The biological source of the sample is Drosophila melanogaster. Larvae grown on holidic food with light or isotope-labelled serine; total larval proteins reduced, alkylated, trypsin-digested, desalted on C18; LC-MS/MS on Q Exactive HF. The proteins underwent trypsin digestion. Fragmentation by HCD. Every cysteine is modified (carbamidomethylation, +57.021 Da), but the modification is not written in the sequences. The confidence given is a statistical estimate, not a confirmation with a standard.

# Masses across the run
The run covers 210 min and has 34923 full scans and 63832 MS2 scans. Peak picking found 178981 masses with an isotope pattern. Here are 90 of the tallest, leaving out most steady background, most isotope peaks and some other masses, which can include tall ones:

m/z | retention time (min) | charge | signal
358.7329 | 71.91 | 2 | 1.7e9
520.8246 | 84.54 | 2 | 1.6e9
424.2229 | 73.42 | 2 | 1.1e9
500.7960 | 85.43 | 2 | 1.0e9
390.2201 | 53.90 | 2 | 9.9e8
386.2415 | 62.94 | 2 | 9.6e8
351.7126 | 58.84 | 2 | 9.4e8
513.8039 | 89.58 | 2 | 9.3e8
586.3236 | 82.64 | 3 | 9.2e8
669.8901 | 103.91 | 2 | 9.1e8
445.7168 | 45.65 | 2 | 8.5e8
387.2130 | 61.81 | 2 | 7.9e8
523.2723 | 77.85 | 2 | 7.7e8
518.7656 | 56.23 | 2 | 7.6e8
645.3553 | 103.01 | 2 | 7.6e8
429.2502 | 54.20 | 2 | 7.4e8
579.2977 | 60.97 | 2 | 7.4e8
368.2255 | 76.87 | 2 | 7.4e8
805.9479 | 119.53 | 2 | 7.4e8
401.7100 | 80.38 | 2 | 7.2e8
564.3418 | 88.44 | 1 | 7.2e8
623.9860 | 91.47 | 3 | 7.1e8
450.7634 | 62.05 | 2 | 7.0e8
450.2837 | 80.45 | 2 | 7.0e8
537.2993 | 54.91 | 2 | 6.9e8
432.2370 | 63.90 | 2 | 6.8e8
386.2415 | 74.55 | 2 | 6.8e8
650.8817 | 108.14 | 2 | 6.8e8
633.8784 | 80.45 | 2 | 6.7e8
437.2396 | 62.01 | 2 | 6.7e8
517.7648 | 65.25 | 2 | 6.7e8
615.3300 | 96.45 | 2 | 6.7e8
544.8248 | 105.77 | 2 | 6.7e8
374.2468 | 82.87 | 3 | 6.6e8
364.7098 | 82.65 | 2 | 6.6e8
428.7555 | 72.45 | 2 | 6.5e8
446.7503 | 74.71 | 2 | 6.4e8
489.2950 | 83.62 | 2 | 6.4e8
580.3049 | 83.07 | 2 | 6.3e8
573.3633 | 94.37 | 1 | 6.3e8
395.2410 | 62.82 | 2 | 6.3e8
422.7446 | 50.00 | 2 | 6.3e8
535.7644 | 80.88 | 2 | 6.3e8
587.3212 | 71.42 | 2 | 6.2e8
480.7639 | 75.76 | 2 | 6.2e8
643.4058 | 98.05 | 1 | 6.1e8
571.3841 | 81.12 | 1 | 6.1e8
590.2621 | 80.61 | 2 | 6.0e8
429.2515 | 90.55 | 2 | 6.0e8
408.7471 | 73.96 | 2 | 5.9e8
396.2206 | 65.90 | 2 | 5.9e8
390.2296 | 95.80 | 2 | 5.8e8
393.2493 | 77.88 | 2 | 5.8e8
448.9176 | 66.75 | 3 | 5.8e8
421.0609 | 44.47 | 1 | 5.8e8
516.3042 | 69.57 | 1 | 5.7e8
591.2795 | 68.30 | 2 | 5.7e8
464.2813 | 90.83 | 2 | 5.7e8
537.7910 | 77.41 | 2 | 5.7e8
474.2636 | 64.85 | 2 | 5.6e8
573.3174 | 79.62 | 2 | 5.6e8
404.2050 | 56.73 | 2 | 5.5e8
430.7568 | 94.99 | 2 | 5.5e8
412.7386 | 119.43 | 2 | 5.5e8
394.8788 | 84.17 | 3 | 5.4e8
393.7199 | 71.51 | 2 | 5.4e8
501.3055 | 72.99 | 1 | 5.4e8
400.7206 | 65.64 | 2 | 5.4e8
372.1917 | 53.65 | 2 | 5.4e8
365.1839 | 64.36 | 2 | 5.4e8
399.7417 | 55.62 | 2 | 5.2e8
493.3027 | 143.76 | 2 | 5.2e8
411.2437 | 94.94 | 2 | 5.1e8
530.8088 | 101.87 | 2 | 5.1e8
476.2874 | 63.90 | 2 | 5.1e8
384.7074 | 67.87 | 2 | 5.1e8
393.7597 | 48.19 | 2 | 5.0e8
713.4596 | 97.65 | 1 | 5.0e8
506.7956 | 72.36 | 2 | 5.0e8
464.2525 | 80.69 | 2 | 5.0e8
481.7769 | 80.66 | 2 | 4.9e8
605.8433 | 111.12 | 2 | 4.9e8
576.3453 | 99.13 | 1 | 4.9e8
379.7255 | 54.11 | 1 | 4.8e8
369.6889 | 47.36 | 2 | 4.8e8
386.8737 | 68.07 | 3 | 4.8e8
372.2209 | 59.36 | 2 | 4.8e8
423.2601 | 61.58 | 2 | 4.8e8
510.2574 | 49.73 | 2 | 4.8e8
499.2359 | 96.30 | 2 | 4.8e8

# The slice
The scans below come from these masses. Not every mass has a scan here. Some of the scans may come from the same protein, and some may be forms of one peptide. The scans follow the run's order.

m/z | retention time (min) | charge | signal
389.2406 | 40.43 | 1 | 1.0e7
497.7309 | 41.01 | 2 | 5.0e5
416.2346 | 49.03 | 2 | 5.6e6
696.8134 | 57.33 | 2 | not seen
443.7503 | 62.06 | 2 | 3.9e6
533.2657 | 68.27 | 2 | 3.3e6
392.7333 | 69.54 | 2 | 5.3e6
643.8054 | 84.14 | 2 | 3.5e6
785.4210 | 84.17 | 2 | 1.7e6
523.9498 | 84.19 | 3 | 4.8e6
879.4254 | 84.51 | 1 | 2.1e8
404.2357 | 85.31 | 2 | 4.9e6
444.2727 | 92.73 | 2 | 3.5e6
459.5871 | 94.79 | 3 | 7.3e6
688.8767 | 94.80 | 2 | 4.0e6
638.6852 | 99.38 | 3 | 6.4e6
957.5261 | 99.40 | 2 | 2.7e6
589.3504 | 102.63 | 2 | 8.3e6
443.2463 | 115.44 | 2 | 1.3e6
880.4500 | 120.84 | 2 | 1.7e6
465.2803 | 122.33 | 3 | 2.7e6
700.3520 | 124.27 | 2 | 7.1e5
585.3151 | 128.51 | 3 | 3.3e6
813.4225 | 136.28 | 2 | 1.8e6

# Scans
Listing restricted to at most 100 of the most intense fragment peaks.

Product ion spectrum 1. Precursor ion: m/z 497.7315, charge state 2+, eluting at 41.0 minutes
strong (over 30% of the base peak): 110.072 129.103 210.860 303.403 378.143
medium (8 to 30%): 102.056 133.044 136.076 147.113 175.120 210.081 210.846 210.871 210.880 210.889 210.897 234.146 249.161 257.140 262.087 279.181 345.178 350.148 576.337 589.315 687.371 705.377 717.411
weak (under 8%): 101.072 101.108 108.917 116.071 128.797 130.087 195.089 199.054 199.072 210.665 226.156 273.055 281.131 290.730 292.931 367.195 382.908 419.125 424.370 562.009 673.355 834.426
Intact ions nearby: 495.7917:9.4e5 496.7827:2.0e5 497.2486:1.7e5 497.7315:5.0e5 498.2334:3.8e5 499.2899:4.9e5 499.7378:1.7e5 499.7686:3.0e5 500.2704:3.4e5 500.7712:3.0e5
Proposed sequence: CEETLQSK
Assignment confidence: good
Assigned peaks: imm Q = 101.07, imm K = 101.11, imm E = 102.06, y1-H2O = 129.10, y1-NH3 = 130.09, a1 = 133.04, y1 = 147.11, y2 = 234.15, a2 = 262.09, y3-NH3 = 345.18, b3 = 419.13, y5 = 576.34, y6-H2O = 687.37, y6 = 705.38, y7 = 834.43

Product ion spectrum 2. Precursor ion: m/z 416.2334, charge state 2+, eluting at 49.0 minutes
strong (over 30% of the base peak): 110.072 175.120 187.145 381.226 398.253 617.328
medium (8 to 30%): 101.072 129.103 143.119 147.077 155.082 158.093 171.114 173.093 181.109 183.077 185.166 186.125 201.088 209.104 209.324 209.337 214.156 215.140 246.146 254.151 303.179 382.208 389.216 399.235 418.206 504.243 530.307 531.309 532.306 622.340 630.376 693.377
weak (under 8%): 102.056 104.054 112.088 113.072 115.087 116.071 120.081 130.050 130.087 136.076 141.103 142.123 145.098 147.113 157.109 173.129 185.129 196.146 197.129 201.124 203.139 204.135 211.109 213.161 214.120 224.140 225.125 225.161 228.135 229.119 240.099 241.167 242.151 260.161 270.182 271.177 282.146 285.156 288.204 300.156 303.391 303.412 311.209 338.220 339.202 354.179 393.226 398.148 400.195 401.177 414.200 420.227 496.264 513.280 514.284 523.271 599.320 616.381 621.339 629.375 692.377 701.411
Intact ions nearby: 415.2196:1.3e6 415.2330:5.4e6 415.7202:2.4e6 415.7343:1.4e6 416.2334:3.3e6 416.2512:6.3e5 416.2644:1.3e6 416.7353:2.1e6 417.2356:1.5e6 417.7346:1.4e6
Proposed sequence: TIIDGQGK
Assignment confidence: firm
Assigned peaks: imm Q = 101.07, y1-H2O = 129.10, y1-NH3 = 130.09, y1 = 147.11, y2-H2O = 186.13, a2 = 187.15, b2-H2O = 197.13, y2 = 204.14, b2 = 215.14, y4 = 389.22, y5 = 504.24, y6-H2O = 599.32, y6 = 617.33
Likely interfering peptide: EAVLNGAR [z=2] - y1 = 175.12, b2 = 201.09, b3 = 300.16, y3 = 303.18, y5 = 530.31, y6 = 629.38

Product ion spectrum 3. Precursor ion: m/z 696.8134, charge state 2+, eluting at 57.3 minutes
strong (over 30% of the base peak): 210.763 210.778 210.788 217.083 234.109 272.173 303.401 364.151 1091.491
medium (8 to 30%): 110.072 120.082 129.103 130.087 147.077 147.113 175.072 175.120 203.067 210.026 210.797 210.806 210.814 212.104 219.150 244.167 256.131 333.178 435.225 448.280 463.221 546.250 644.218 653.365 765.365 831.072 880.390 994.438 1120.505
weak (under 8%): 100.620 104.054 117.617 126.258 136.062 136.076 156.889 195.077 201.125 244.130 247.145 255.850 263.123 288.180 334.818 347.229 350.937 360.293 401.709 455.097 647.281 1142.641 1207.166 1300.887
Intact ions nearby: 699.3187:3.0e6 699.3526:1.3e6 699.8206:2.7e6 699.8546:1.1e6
Proposed sequence: SDVPNDSDDTSLK
Assignment confidence: firm
Assigned peaks: y1-H2O = 129.10, y1-NH3 = 130.09, y1 = 147.11, a2 = 175.07, b2 = 203.07, y3 = 347.23, y4 = 448.28, y10²⁺ = 546.25, y7 = 765.37, y8 = 880.39, y9 = 994.44, y10 = 1091.49

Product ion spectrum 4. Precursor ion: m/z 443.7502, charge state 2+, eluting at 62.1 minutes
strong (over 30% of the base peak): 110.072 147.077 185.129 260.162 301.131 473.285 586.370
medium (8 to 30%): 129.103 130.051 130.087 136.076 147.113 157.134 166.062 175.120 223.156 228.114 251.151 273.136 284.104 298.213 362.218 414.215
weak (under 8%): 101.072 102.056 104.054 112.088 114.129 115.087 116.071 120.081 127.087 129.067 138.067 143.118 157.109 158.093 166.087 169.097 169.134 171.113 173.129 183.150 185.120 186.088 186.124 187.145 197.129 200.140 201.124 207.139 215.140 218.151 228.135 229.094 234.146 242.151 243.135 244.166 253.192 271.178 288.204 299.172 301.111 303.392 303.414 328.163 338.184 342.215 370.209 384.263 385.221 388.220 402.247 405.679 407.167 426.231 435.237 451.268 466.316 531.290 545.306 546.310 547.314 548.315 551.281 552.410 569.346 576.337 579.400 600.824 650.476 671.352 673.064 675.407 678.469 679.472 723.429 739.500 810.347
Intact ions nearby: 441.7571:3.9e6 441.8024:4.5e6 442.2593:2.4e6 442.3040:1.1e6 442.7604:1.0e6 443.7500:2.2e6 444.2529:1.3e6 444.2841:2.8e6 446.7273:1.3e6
Proposed sequence: YHLANIR
Assignment confidence: firm
Assigned peaks: imm H = 110.07, imm R-NH3 = 112.09, imm Y = 136.08, y1-H2O = 157.11, internal LA-CO = 157.13, y1-NH3 = 158.09, y1 = 175.12, internal LA = 185.13, internal AN = 186.09, internal NI-CO = 200.14, internal HL-CO = 223.16, internal NI = 228.14, internal HL = 251.15, y2-NH3 = 271.18, a2 = 273.14, y2 = 288.20, internal LAN = 299.17, b2 = 301.13, y6²⁺ = 362.22, y3-NH3 = 385.22, y3 = 402.25, b3 = 414.22, precursor-NH3²⁺ = 435.24, y4 = 473.29, y5-NH3 = 569.35, y5 = 586.37, y6 = 723.43

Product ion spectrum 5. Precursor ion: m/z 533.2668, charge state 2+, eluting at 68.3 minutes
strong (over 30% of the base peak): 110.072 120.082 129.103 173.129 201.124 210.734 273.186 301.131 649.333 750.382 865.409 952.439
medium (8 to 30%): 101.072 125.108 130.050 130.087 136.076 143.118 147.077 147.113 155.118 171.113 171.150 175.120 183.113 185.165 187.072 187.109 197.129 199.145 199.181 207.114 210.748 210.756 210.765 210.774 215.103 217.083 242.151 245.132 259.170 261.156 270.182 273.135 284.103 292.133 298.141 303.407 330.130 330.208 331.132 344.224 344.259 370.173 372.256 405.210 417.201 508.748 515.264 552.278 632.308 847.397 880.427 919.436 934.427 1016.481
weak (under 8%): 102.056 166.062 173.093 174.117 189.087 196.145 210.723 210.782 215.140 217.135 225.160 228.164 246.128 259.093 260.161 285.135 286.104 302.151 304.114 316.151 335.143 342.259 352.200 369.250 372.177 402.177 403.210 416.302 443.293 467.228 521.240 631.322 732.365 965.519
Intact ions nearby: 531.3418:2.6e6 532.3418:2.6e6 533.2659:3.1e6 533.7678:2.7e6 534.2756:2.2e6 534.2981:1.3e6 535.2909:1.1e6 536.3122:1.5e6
Proposed sequence: LSDTPFGSNK
Assignment confidence: firm
Assigned peaks: imm F = 120.08, y1-H2O = 129.10, y1-NH3 = 130.09, y1 = 147.11, a2 = 173.13, b2-H2O = 183.11, b2 = 201.12, y2 = 261.16, internal SDT-H2O = 286.10, b3-H2O = 298.14, internal PFG = 302.15, internal SDT = 304.11, b3 = 316.15, y4 = 405.21, b4 = 417.20, y5 = 552.28, y6-H2O = 631.32, y6-NH3 = 632.31, y6 = 649.33, y7-H2O = 732.37, y7 = 750.38, y8-H2O = 847.40, y8 = 865.41, y9-H2O = 934.43, y9 = 952.44

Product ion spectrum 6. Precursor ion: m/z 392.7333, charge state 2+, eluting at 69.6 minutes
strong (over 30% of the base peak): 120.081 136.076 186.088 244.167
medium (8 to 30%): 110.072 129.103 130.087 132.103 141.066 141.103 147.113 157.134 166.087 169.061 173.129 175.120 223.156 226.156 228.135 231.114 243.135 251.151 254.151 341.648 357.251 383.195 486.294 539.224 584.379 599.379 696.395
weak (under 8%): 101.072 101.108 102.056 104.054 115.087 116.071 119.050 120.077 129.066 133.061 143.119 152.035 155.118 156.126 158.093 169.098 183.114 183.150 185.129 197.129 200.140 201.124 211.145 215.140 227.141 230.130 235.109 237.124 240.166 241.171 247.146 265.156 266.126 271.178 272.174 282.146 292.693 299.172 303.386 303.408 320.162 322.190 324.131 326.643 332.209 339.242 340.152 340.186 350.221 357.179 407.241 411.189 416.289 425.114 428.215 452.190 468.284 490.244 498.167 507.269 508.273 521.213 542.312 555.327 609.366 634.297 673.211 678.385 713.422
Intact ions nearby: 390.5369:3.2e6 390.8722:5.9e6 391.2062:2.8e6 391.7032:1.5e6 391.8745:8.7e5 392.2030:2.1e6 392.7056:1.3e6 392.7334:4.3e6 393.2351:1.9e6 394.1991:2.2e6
Proposed sequence: ANIEIPK
Assignment confidence: firm
Assigned peaks: imm K = 101.11, imm E = 102.06, y1-H2O = 129.10, y1-NH3 = 130.09, y1 = 147.11, a2 = 158.09, b2-NH3 = 169.06, b2 = 186.09, y2-H2O = 226.16, y2-NH3 = 227.14, y2 = 244.17, a3 = 271.18, b3-NH3 = 282.15, b3 = 299.17, y3-H2O = 339.24, internal EIP = 340.19, internal NIE = 357.18, y3 = 357.25, b4-NH3 = 411.19, b4 = 428.22, y4-H2O = 468.28, y4 = 486.29, y5 = 599.38, y6-NH3 = 696.40, y6 = 713.42

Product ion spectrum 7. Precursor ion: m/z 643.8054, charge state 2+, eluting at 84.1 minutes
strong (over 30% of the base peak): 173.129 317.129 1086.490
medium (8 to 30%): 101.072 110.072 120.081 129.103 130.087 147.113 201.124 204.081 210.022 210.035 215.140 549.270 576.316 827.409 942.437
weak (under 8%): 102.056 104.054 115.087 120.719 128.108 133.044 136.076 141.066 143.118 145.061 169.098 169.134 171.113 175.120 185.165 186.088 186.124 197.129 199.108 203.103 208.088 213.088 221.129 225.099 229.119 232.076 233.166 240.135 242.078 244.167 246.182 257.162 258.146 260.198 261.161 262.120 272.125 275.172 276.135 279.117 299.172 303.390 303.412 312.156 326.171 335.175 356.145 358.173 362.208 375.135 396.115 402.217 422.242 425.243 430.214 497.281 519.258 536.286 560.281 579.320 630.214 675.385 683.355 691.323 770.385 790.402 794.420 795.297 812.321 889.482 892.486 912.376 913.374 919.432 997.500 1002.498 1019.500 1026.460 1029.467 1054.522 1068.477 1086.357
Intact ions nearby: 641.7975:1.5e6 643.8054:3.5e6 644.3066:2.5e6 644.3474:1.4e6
Proposed sequence: SIGSDGSFNFQK
Assignment confidence: firm
Assigned peaks: imm Q = 101.07, imm F = 120.08, y1-H2O = 129.10, y1-NH3 = 130.09, internal IG-CO = 143.12, internal GS = 145.06, y1 = 147.11, internal IG = 171.11, a2 = 173.13, b2 = 201.12, b3-H2O = 240.14, y2-H2O = 257.16, b3 = 258.15, internal FN = 262.12, y2 = 275.17, internal FQ = 276.14, y3 = 422.24, y4-NH3 = 519.26, y4 = 536.29, y5 = 683.36, y6 = 770.39, y7 = 827.41, y8 = 942.44, y9 = 1029.47, y10-H2O = 1068.48, y10 = 1086.49

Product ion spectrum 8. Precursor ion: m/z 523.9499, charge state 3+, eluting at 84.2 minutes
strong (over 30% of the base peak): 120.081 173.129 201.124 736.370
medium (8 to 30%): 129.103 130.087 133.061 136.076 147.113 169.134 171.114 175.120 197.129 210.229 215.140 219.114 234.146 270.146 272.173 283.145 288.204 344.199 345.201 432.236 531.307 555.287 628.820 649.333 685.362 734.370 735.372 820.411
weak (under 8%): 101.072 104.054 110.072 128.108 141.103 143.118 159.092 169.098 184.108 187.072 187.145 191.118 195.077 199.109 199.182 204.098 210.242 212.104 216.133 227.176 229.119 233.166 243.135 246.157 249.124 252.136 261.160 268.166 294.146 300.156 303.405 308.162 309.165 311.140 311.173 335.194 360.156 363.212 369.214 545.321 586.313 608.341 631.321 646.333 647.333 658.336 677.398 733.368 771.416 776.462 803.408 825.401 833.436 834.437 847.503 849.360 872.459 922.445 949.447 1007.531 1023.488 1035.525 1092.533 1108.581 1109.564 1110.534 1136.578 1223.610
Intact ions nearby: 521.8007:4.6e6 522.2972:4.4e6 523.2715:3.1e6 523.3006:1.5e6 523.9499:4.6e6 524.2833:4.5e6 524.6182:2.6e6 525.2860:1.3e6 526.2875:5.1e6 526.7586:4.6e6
Proposed sequence: SLIFQRPETYTSK
Assignment confidence: firm
Assigned peaks: imm Q = 101.07, imm F = 120.08, y1-H2O = 129.10, y1-NH3 = 130.09, imm Y = 136.08, y1 = 147.11, a2 = 173.13, b2 = 201.12, y2-H2O = 216.13, y2 = 234.15, y5²⁺ = 300.16, y3 = 335.19, internal FQR = 432.24, internal IFQR = 545.32, y9²⁺ = 555.29, y10²⁺ = 628.82, y11²⁺ = 685.36, y7 = 825.40, y9-NH3 = 1092.53, y9 = 1109.56

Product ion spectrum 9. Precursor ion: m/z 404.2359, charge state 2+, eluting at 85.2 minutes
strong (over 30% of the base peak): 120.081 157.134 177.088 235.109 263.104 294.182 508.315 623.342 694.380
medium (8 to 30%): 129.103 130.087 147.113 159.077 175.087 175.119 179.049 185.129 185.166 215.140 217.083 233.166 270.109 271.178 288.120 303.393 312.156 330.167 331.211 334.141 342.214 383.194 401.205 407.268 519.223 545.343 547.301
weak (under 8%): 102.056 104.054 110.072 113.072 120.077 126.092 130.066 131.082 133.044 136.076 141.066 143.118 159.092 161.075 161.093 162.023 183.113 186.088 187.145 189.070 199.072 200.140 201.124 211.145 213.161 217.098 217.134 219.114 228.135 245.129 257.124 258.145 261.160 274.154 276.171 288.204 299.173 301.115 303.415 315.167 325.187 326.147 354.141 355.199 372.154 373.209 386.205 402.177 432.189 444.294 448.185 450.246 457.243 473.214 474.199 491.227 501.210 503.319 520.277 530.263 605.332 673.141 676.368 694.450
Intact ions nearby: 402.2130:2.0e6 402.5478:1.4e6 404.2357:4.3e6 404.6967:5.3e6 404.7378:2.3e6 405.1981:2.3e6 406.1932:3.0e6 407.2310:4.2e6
Proposed sequence: LADTLFK
Assignment confidence: firm
Assigned peaks: imm F = 120.08, y1-H2O = 129.10, y1-NH3 = 130.09, y1 = 147.11, a2 = 157.13, b2 = 185.13, internal ADT-H2O = 270.11, y2-H2O = 276.17, internal ADT = 288.12, y2 = 294.18, internal DTL-H2O = 312.16, internal DTL = 330.17, a4 = 373.21, b4-H2O = 383.19, b4 = 401.21, y3 = 407.27, y4 = 508.32, y5-H2O = 605.33, y5 = 623.34, y6-H2O = 676.37, y6 = 694.38

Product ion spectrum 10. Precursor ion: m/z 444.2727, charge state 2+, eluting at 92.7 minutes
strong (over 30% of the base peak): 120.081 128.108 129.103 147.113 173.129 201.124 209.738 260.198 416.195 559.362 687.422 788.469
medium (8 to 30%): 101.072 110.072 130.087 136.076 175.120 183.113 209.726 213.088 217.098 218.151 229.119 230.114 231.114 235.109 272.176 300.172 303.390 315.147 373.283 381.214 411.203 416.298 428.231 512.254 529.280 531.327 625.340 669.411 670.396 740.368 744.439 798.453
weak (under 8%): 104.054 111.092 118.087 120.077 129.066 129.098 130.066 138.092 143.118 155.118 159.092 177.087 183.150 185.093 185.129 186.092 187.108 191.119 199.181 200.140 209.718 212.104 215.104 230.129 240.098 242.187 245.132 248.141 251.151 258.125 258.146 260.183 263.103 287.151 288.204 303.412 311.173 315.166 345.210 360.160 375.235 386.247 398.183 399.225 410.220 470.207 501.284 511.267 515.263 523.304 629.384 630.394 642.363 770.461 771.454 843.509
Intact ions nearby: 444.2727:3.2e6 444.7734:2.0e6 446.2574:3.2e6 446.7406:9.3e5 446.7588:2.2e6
Proposed sequence: VTQWILK
Assignment confidence: good
Assigned peaks: imm Q = 101.07, y1-H2O = 129.10, y1-NH3 = 130.09, y1 = 147.11, imm W = 159.09, a2 = 173.13, b2-H2O = 183.11, b2 = 201.12, y2-H2O = 242.19, y2 = 260.20, b3-H2O = 311.17, y3 = 373.28, internal TQW-H2O = 398.18, internal TQW = 416.20, internal QWI = 428.23, b4 = 515.26, internal TQWI = 529.28, y4 = 559.36, y5-NH3 = 670.40, y5 = 687.42, y6-H2O = 770.46, y6 = 788.47

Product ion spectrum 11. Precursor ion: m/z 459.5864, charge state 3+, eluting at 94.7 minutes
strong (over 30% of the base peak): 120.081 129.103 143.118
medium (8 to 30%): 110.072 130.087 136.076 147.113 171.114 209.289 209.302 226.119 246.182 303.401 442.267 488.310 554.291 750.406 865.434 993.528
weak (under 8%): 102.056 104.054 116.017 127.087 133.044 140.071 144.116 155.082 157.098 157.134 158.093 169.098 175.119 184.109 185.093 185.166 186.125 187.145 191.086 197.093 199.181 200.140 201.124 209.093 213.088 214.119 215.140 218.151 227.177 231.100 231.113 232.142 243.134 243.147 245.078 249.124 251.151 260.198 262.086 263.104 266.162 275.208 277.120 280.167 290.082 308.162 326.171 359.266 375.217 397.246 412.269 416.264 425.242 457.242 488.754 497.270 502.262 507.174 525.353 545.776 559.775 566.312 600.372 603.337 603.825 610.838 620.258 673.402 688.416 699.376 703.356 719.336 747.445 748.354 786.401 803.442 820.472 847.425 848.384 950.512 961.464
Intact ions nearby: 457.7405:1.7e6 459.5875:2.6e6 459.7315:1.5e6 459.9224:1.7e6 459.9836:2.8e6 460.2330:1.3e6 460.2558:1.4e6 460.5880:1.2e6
Proposed sequence: GLVNKDFDEIVK
Assignment confidence: firm
Assigned peaks: imm E = 102.06, imm F = 120.08, y1-H2O = 129.10, y1-NH3 = 130.09, a2 = 143.12, y1 = 147.11, b2 = 171.11, internal VN-CO = 186.13, internal VN = 214.12, internal EI-CO = 215.14, internal EI = 243.13, internal NK = 243.15, internal DE = 245.08, y2 = 246.18, internal DF = 263.10, y3 = 359.27, internal VNKD = 457.24, y4 = 488.31, y8-NH3²⁺ = 488.75, y8²⁺ = 497.27, internal DFDE = 507.17, y9-NH3²⁺ = 545.78, y9²⁺ = 554.29, y5 = 603.34, y10²⁺ = 603.83, y6 = 750.41, y7-H2O = 847.43, y7 = 865.43, y8 = 993.53

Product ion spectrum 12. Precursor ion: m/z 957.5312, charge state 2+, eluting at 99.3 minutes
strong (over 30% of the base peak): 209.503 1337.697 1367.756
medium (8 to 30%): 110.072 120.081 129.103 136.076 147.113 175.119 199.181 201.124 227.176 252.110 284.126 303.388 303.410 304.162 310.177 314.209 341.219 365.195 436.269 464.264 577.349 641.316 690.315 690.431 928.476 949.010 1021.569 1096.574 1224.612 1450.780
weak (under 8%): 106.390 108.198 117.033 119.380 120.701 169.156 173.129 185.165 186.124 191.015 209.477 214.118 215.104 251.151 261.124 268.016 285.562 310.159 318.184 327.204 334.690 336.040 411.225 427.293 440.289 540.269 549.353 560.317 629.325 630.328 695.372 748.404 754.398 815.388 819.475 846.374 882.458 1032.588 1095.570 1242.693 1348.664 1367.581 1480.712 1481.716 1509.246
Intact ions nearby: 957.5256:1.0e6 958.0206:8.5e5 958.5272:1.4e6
Proposed sequence: IVNHLIENVQLTETYK
Assignment confidence: good
Assigned peaks: imm H = 110.07, y1-H2O = 129.10, imm Y = 136.08, y1 = 147.11, a2 = 185.17, y2 = 310.18, b3 = 327.20, internal VQL = 341.22, internal NHL = 365.20, y3 = 411.23, a4 = 436.27, b4 = 464.26, y4 = 540.27, a5 = 549.35, b5-NH3 = 560.32, b5 = 577.35, y5 = 641.32, b6 = 690.43, y6 = 754.40, b7 = 819.48, y7 = 882.46, precursor-NH3²⁺ = 949.01, b9 = 1032.59, y9 = 1095.57, y10 = 1224.61, y11 = 1337.70, y12 = 1450.78

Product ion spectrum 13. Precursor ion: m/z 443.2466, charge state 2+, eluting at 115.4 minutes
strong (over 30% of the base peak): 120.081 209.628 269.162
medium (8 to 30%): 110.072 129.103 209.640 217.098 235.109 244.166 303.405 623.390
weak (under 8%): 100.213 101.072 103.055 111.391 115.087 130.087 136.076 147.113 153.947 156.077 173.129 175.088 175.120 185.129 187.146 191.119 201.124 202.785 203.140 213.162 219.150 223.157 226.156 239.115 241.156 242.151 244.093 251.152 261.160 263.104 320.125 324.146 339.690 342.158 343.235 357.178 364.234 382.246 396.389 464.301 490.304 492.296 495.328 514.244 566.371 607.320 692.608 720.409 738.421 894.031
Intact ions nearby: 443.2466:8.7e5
Proposed sequence: FDGALIHL
Assignment confidence: firm
Assigned peaks: imm H = 110.07, imm F = 120.08, internal AL = 185.13, a2 = 235.11, internal GAL = 242.15, internal DGA = 244.09, y2-H2O = 251.15, b2 = 263.10, y2 = 269.16, b3 = 320.13, internal DGAL = 357.18, y3-H2O = 364.23, y3 = 382.25, y4 = 495.33, y5 = 566.37, y6 = 623.39, y7-H2O = 720.41, y7 = 738.42

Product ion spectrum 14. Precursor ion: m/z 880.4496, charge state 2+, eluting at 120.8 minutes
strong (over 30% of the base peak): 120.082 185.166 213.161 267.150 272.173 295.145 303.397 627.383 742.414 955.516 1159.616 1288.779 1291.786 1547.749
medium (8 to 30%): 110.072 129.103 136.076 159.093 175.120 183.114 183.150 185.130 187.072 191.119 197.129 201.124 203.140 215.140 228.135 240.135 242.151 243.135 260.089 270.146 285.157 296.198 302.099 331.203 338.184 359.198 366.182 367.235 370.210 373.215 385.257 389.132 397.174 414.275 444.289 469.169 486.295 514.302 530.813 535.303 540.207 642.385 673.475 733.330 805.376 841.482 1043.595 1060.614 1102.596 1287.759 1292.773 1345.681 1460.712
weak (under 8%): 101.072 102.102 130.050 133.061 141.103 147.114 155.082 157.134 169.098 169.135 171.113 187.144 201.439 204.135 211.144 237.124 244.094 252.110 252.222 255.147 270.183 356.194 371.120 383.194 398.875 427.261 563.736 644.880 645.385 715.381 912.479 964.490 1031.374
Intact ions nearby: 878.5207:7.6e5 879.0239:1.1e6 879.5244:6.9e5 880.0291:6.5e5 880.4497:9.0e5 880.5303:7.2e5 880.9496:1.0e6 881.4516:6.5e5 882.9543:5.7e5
Proposed sequence: VISDGEGFNVDLELPR
Assignment confidence: firm
Assigned peaks: imm F = 120.08, y1 = 175.12, a2 = 185.17, b2 = 213.16, internal GEG = 244.09, y2-NH3 = 255.15, internal SDG = 260.09, y2 = 272.17, internal DGE = 302.10, y3 = 385.26, internal SDGE = 389.13, y4 = 514.30, y5 = 627.38, y6 = 742.41, b8 = 805.38, y7 = 841.48, y9 = 1102.60, y10 = 1159.62, y12 = 1345.68, y13 = 1460.71, y14 = 1547.75

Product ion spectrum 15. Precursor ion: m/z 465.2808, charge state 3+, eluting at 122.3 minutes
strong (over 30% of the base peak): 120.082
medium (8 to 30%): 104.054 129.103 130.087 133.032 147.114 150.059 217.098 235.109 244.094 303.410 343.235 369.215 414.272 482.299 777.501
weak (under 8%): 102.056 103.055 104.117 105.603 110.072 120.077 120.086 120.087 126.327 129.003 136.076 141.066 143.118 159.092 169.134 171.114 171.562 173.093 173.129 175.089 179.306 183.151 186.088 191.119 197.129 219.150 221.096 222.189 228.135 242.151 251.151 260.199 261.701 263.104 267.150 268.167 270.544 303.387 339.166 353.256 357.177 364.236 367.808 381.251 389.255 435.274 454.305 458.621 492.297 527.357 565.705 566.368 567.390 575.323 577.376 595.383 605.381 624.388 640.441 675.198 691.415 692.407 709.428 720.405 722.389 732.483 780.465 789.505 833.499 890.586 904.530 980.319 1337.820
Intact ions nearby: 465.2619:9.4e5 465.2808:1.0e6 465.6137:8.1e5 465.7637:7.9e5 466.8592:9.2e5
Against scan 13, this peptide measures about 508.34 Da heavier. Shared peaks include scan 13's b2. Shifted by that mass: scan 13's y2 to 777.50 (y7 here), y3 to 890.59 (y8 here).
Proposed sequence: FDGALIHLIAPVK
Assignment confidence: firm
Assigned peaks: imm H = 110.07, imm F = 120.08, y1-H2O = 129.10, y1-NH3 = 130.09, y1 = 147.11, a2 = 235.11, internal GAL = 242.15, internal DGA = 244.09, b2 = 263.10, internal APV = 268.17, y3 = 343.24, internal DGAL = 357.18, internal LIH = 364.24, internal IAPV = 381.25, y7²⁺ = 389.26, y4 = 414.27, internal ALIH = 435.27, y5 = 527.36, y11²⁺ = 566.37, y6 = 640.44, y7 = 777.50, y8 = 890.59

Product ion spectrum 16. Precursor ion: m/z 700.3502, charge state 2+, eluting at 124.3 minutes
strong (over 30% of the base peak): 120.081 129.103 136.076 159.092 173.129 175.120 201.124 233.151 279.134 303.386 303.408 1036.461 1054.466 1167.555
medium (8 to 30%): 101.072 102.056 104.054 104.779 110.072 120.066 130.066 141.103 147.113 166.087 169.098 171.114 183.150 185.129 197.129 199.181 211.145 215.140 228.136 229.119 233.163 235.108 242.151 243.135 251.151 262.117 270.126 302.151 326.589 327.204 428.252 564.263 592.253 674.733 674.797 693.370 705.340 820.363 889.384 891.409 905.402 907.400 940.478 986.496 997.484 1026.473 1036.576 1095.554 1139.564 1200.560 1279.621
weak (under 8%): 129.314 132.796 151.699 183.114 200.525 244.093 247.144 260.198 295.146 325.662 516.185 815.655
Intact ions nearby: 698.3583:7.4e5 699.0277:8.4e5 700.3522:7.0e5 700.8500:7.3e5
Proposed sequence: YQYHLDSFIIT
Assignment confidence: firm
Assigned peaks: imm Q = 101.07, y1-H2O = 102.06, imm H = 110.07, y1 = 120.07, imm F = 120.08, imm Y = 136.08, y2-H2O = 215.14, y2 = 233.15, a4 = 564.26, b4 = 592.25, b5 = 705.34, b6 = 820.36, b7-H2O = 889.38, b7 = 907.40, a8 = 1026.47, b8-H2O = 1036.46, b8 = 1054.47, a9 = 1139.56, b9 = 1167.56

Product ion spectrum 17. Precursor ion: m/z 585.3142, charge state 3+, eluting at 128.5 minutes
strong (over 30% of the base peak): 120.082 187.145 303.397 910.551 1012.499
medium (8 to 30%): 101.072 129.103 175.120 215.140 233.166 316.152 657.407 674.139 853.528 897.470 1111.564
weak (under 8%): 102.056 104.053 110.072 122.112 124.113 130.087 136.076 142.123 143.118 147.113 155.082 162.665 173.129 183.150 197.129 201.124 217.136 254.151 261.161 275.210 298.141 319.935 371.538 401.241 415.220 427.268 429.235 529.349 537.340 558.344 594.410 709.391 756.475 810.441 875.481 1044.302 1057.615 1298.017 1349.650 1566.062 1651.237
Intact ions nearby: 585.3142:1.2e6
Proposed sequence: TILSDLVDSTGDYVKK
Assignment confidence: firm
Assigned peaks: y1-H2O = 129.10, y1-NH3 = 130.09, imm Y = 136.08, y1 = 147.11, a2 = 187.15, b2-H2O = 197.13, b2 = 215.14, y2 = 275.21, internal LSD-H2O = 298.14, internal LSD = 316.15, internal SDLV = 415.22, internal ILSD = 429.24, y4 = 537.34, y6 = 709.39, y7 = 810.44, y8 = 897.47, y9 = 1012.50, y10 = 1111.56

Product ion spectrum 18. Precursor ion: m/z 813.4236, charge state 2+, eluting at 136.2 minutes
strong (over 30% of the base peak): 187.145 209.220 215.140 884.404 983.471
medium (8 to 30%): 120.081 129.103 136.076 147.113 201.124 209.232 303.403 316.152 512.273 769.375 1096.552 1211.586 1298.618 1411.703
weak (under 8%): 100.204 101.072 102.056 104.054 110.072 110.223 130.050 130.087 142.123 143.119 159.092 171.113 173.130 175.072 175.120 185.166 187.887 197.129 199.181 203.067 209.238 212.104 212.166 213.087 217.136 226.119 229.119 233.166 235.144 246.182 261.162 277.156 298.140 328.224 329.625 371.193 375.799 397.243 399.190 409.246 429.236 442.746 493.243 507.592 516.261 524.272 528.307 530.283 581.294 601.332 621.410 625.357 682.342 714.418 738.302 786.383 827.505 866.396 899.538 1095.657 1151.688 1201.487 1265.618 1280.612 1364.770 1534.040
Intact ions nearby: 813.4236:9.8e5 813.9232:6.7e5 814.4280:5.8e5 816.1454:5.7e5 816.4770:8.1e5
Compared with scan 17, the neutral mass is about 128.09 Da lighter. Shared peaks include scan 17's b2 and y1. Shifted by that mass: scan 17's y4 to 409.25 (y3 here), y6 to 581.29 (y5 here), y7 to 682.34 (y6 here), y8 to 769.38 (y7 here), y9 to 884.40 (y8 here).
Proposed sequence: TILSDLVDSTGDYVK
Assignment confidence: firm
Assigned peaks: y1-H2O = 129.10, y1-NH3 = 130.09, imm Y = 136.08, y1 = 147.11, internal LS-CO = 173.13, internal SD-CO = 175.07, a2 = 187.15, b2-H2O = 197.13, internal LS = 201.12, internal SD = 203.07, b2 = 215.14, internal DL = 229.12, y2 = 246.18, internal LSD-H2O = 298.14, internal LSD = 316.15, b3 = 328.22, b4-H2O = 397.24, y3 = 409.25, internal ILSD = 429.24, b5-H2O = 512.27, y4 = 524.27, b5 = 530.28, y5 = 581.29, b6-H2O = 625.36, y6 = 682.34, y7 = 769.38, y8-H2O = 866.40, y8 = 884.40, y9 = 983.47, y10 = 1096.55, y11 = 1211.59, y12-H2O = 1280.61, y12 = 1298.62, y13 = 1411.70

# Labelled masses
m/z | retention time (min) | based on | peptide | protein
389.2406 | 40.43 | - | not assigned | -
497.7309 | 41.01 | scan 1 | CEETLQSK | apolpp
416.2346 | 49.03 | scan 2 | TIIDGQGK | apolpp
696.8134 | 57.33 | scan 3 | SDVPNDSDDTSLK | apolpp
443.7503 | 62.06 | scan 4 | YHLANIR | apolpp
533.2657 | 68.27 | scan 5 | LSDTPFGSNK | apolpp
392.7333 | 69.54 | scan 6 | ANIEIPK | apolpp
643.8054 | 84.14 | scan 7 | SIGSDGSFNFQK | apolpp
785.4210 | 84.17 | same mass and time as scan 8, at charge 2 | SLIFQRPETYTSK | apolpp
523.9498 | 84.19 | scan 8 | SLIFQRPETYTSK | apolpp
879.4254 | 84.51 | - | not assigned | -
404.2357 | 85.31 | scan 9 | LADTLFK | apolpp
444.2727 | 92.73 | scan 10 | VTQWILK | apolpp
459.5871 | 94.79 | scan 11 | GLVNKDFDEIVK | apolpp
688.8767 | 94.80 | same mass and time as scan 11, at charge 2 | GLVNKDFDEIVK | apolpp
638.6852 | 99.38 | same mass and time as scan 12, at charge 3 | IVNHLIENVQLTETYK | apolpp
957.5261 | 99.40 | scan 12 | IVNHLIENVQLTETYK | apolpp
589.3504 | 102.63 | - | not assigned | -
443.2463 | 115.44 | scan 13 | FDGALIHL | apolpp
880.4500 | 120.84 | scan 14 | VISDGEGFNVDLELPR | apolpp
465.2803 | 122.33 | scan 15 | FDGALIHLIAPVK | apolpp
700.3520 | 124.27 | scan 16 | YQYHLDSFIIT | apolpp
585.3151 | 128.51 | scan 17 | TILSDLVDSTGDYVKK | apolpp
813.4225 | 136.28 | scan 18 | TILSDLVDSTGDYVK | apolpp

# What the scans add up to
- Scans 1, 2, 3, 4, 5, 6, 7, 8, 9, 10, 11, 12, 13, 14, 15, 16, 17 and 18: 18 peptides of Apolipophorins (apolpp, Q9V496). These scans cover residues 63-75, 229-244, 284-296, 303-318, 511-518, 588-594, 678-689, 880-895, 1221-1232, 1371-1377, 1566-1575, 1689-1695, 1981-1988, 2105-2115, 3219-3231 and 3308-3314 of its 3351 residues.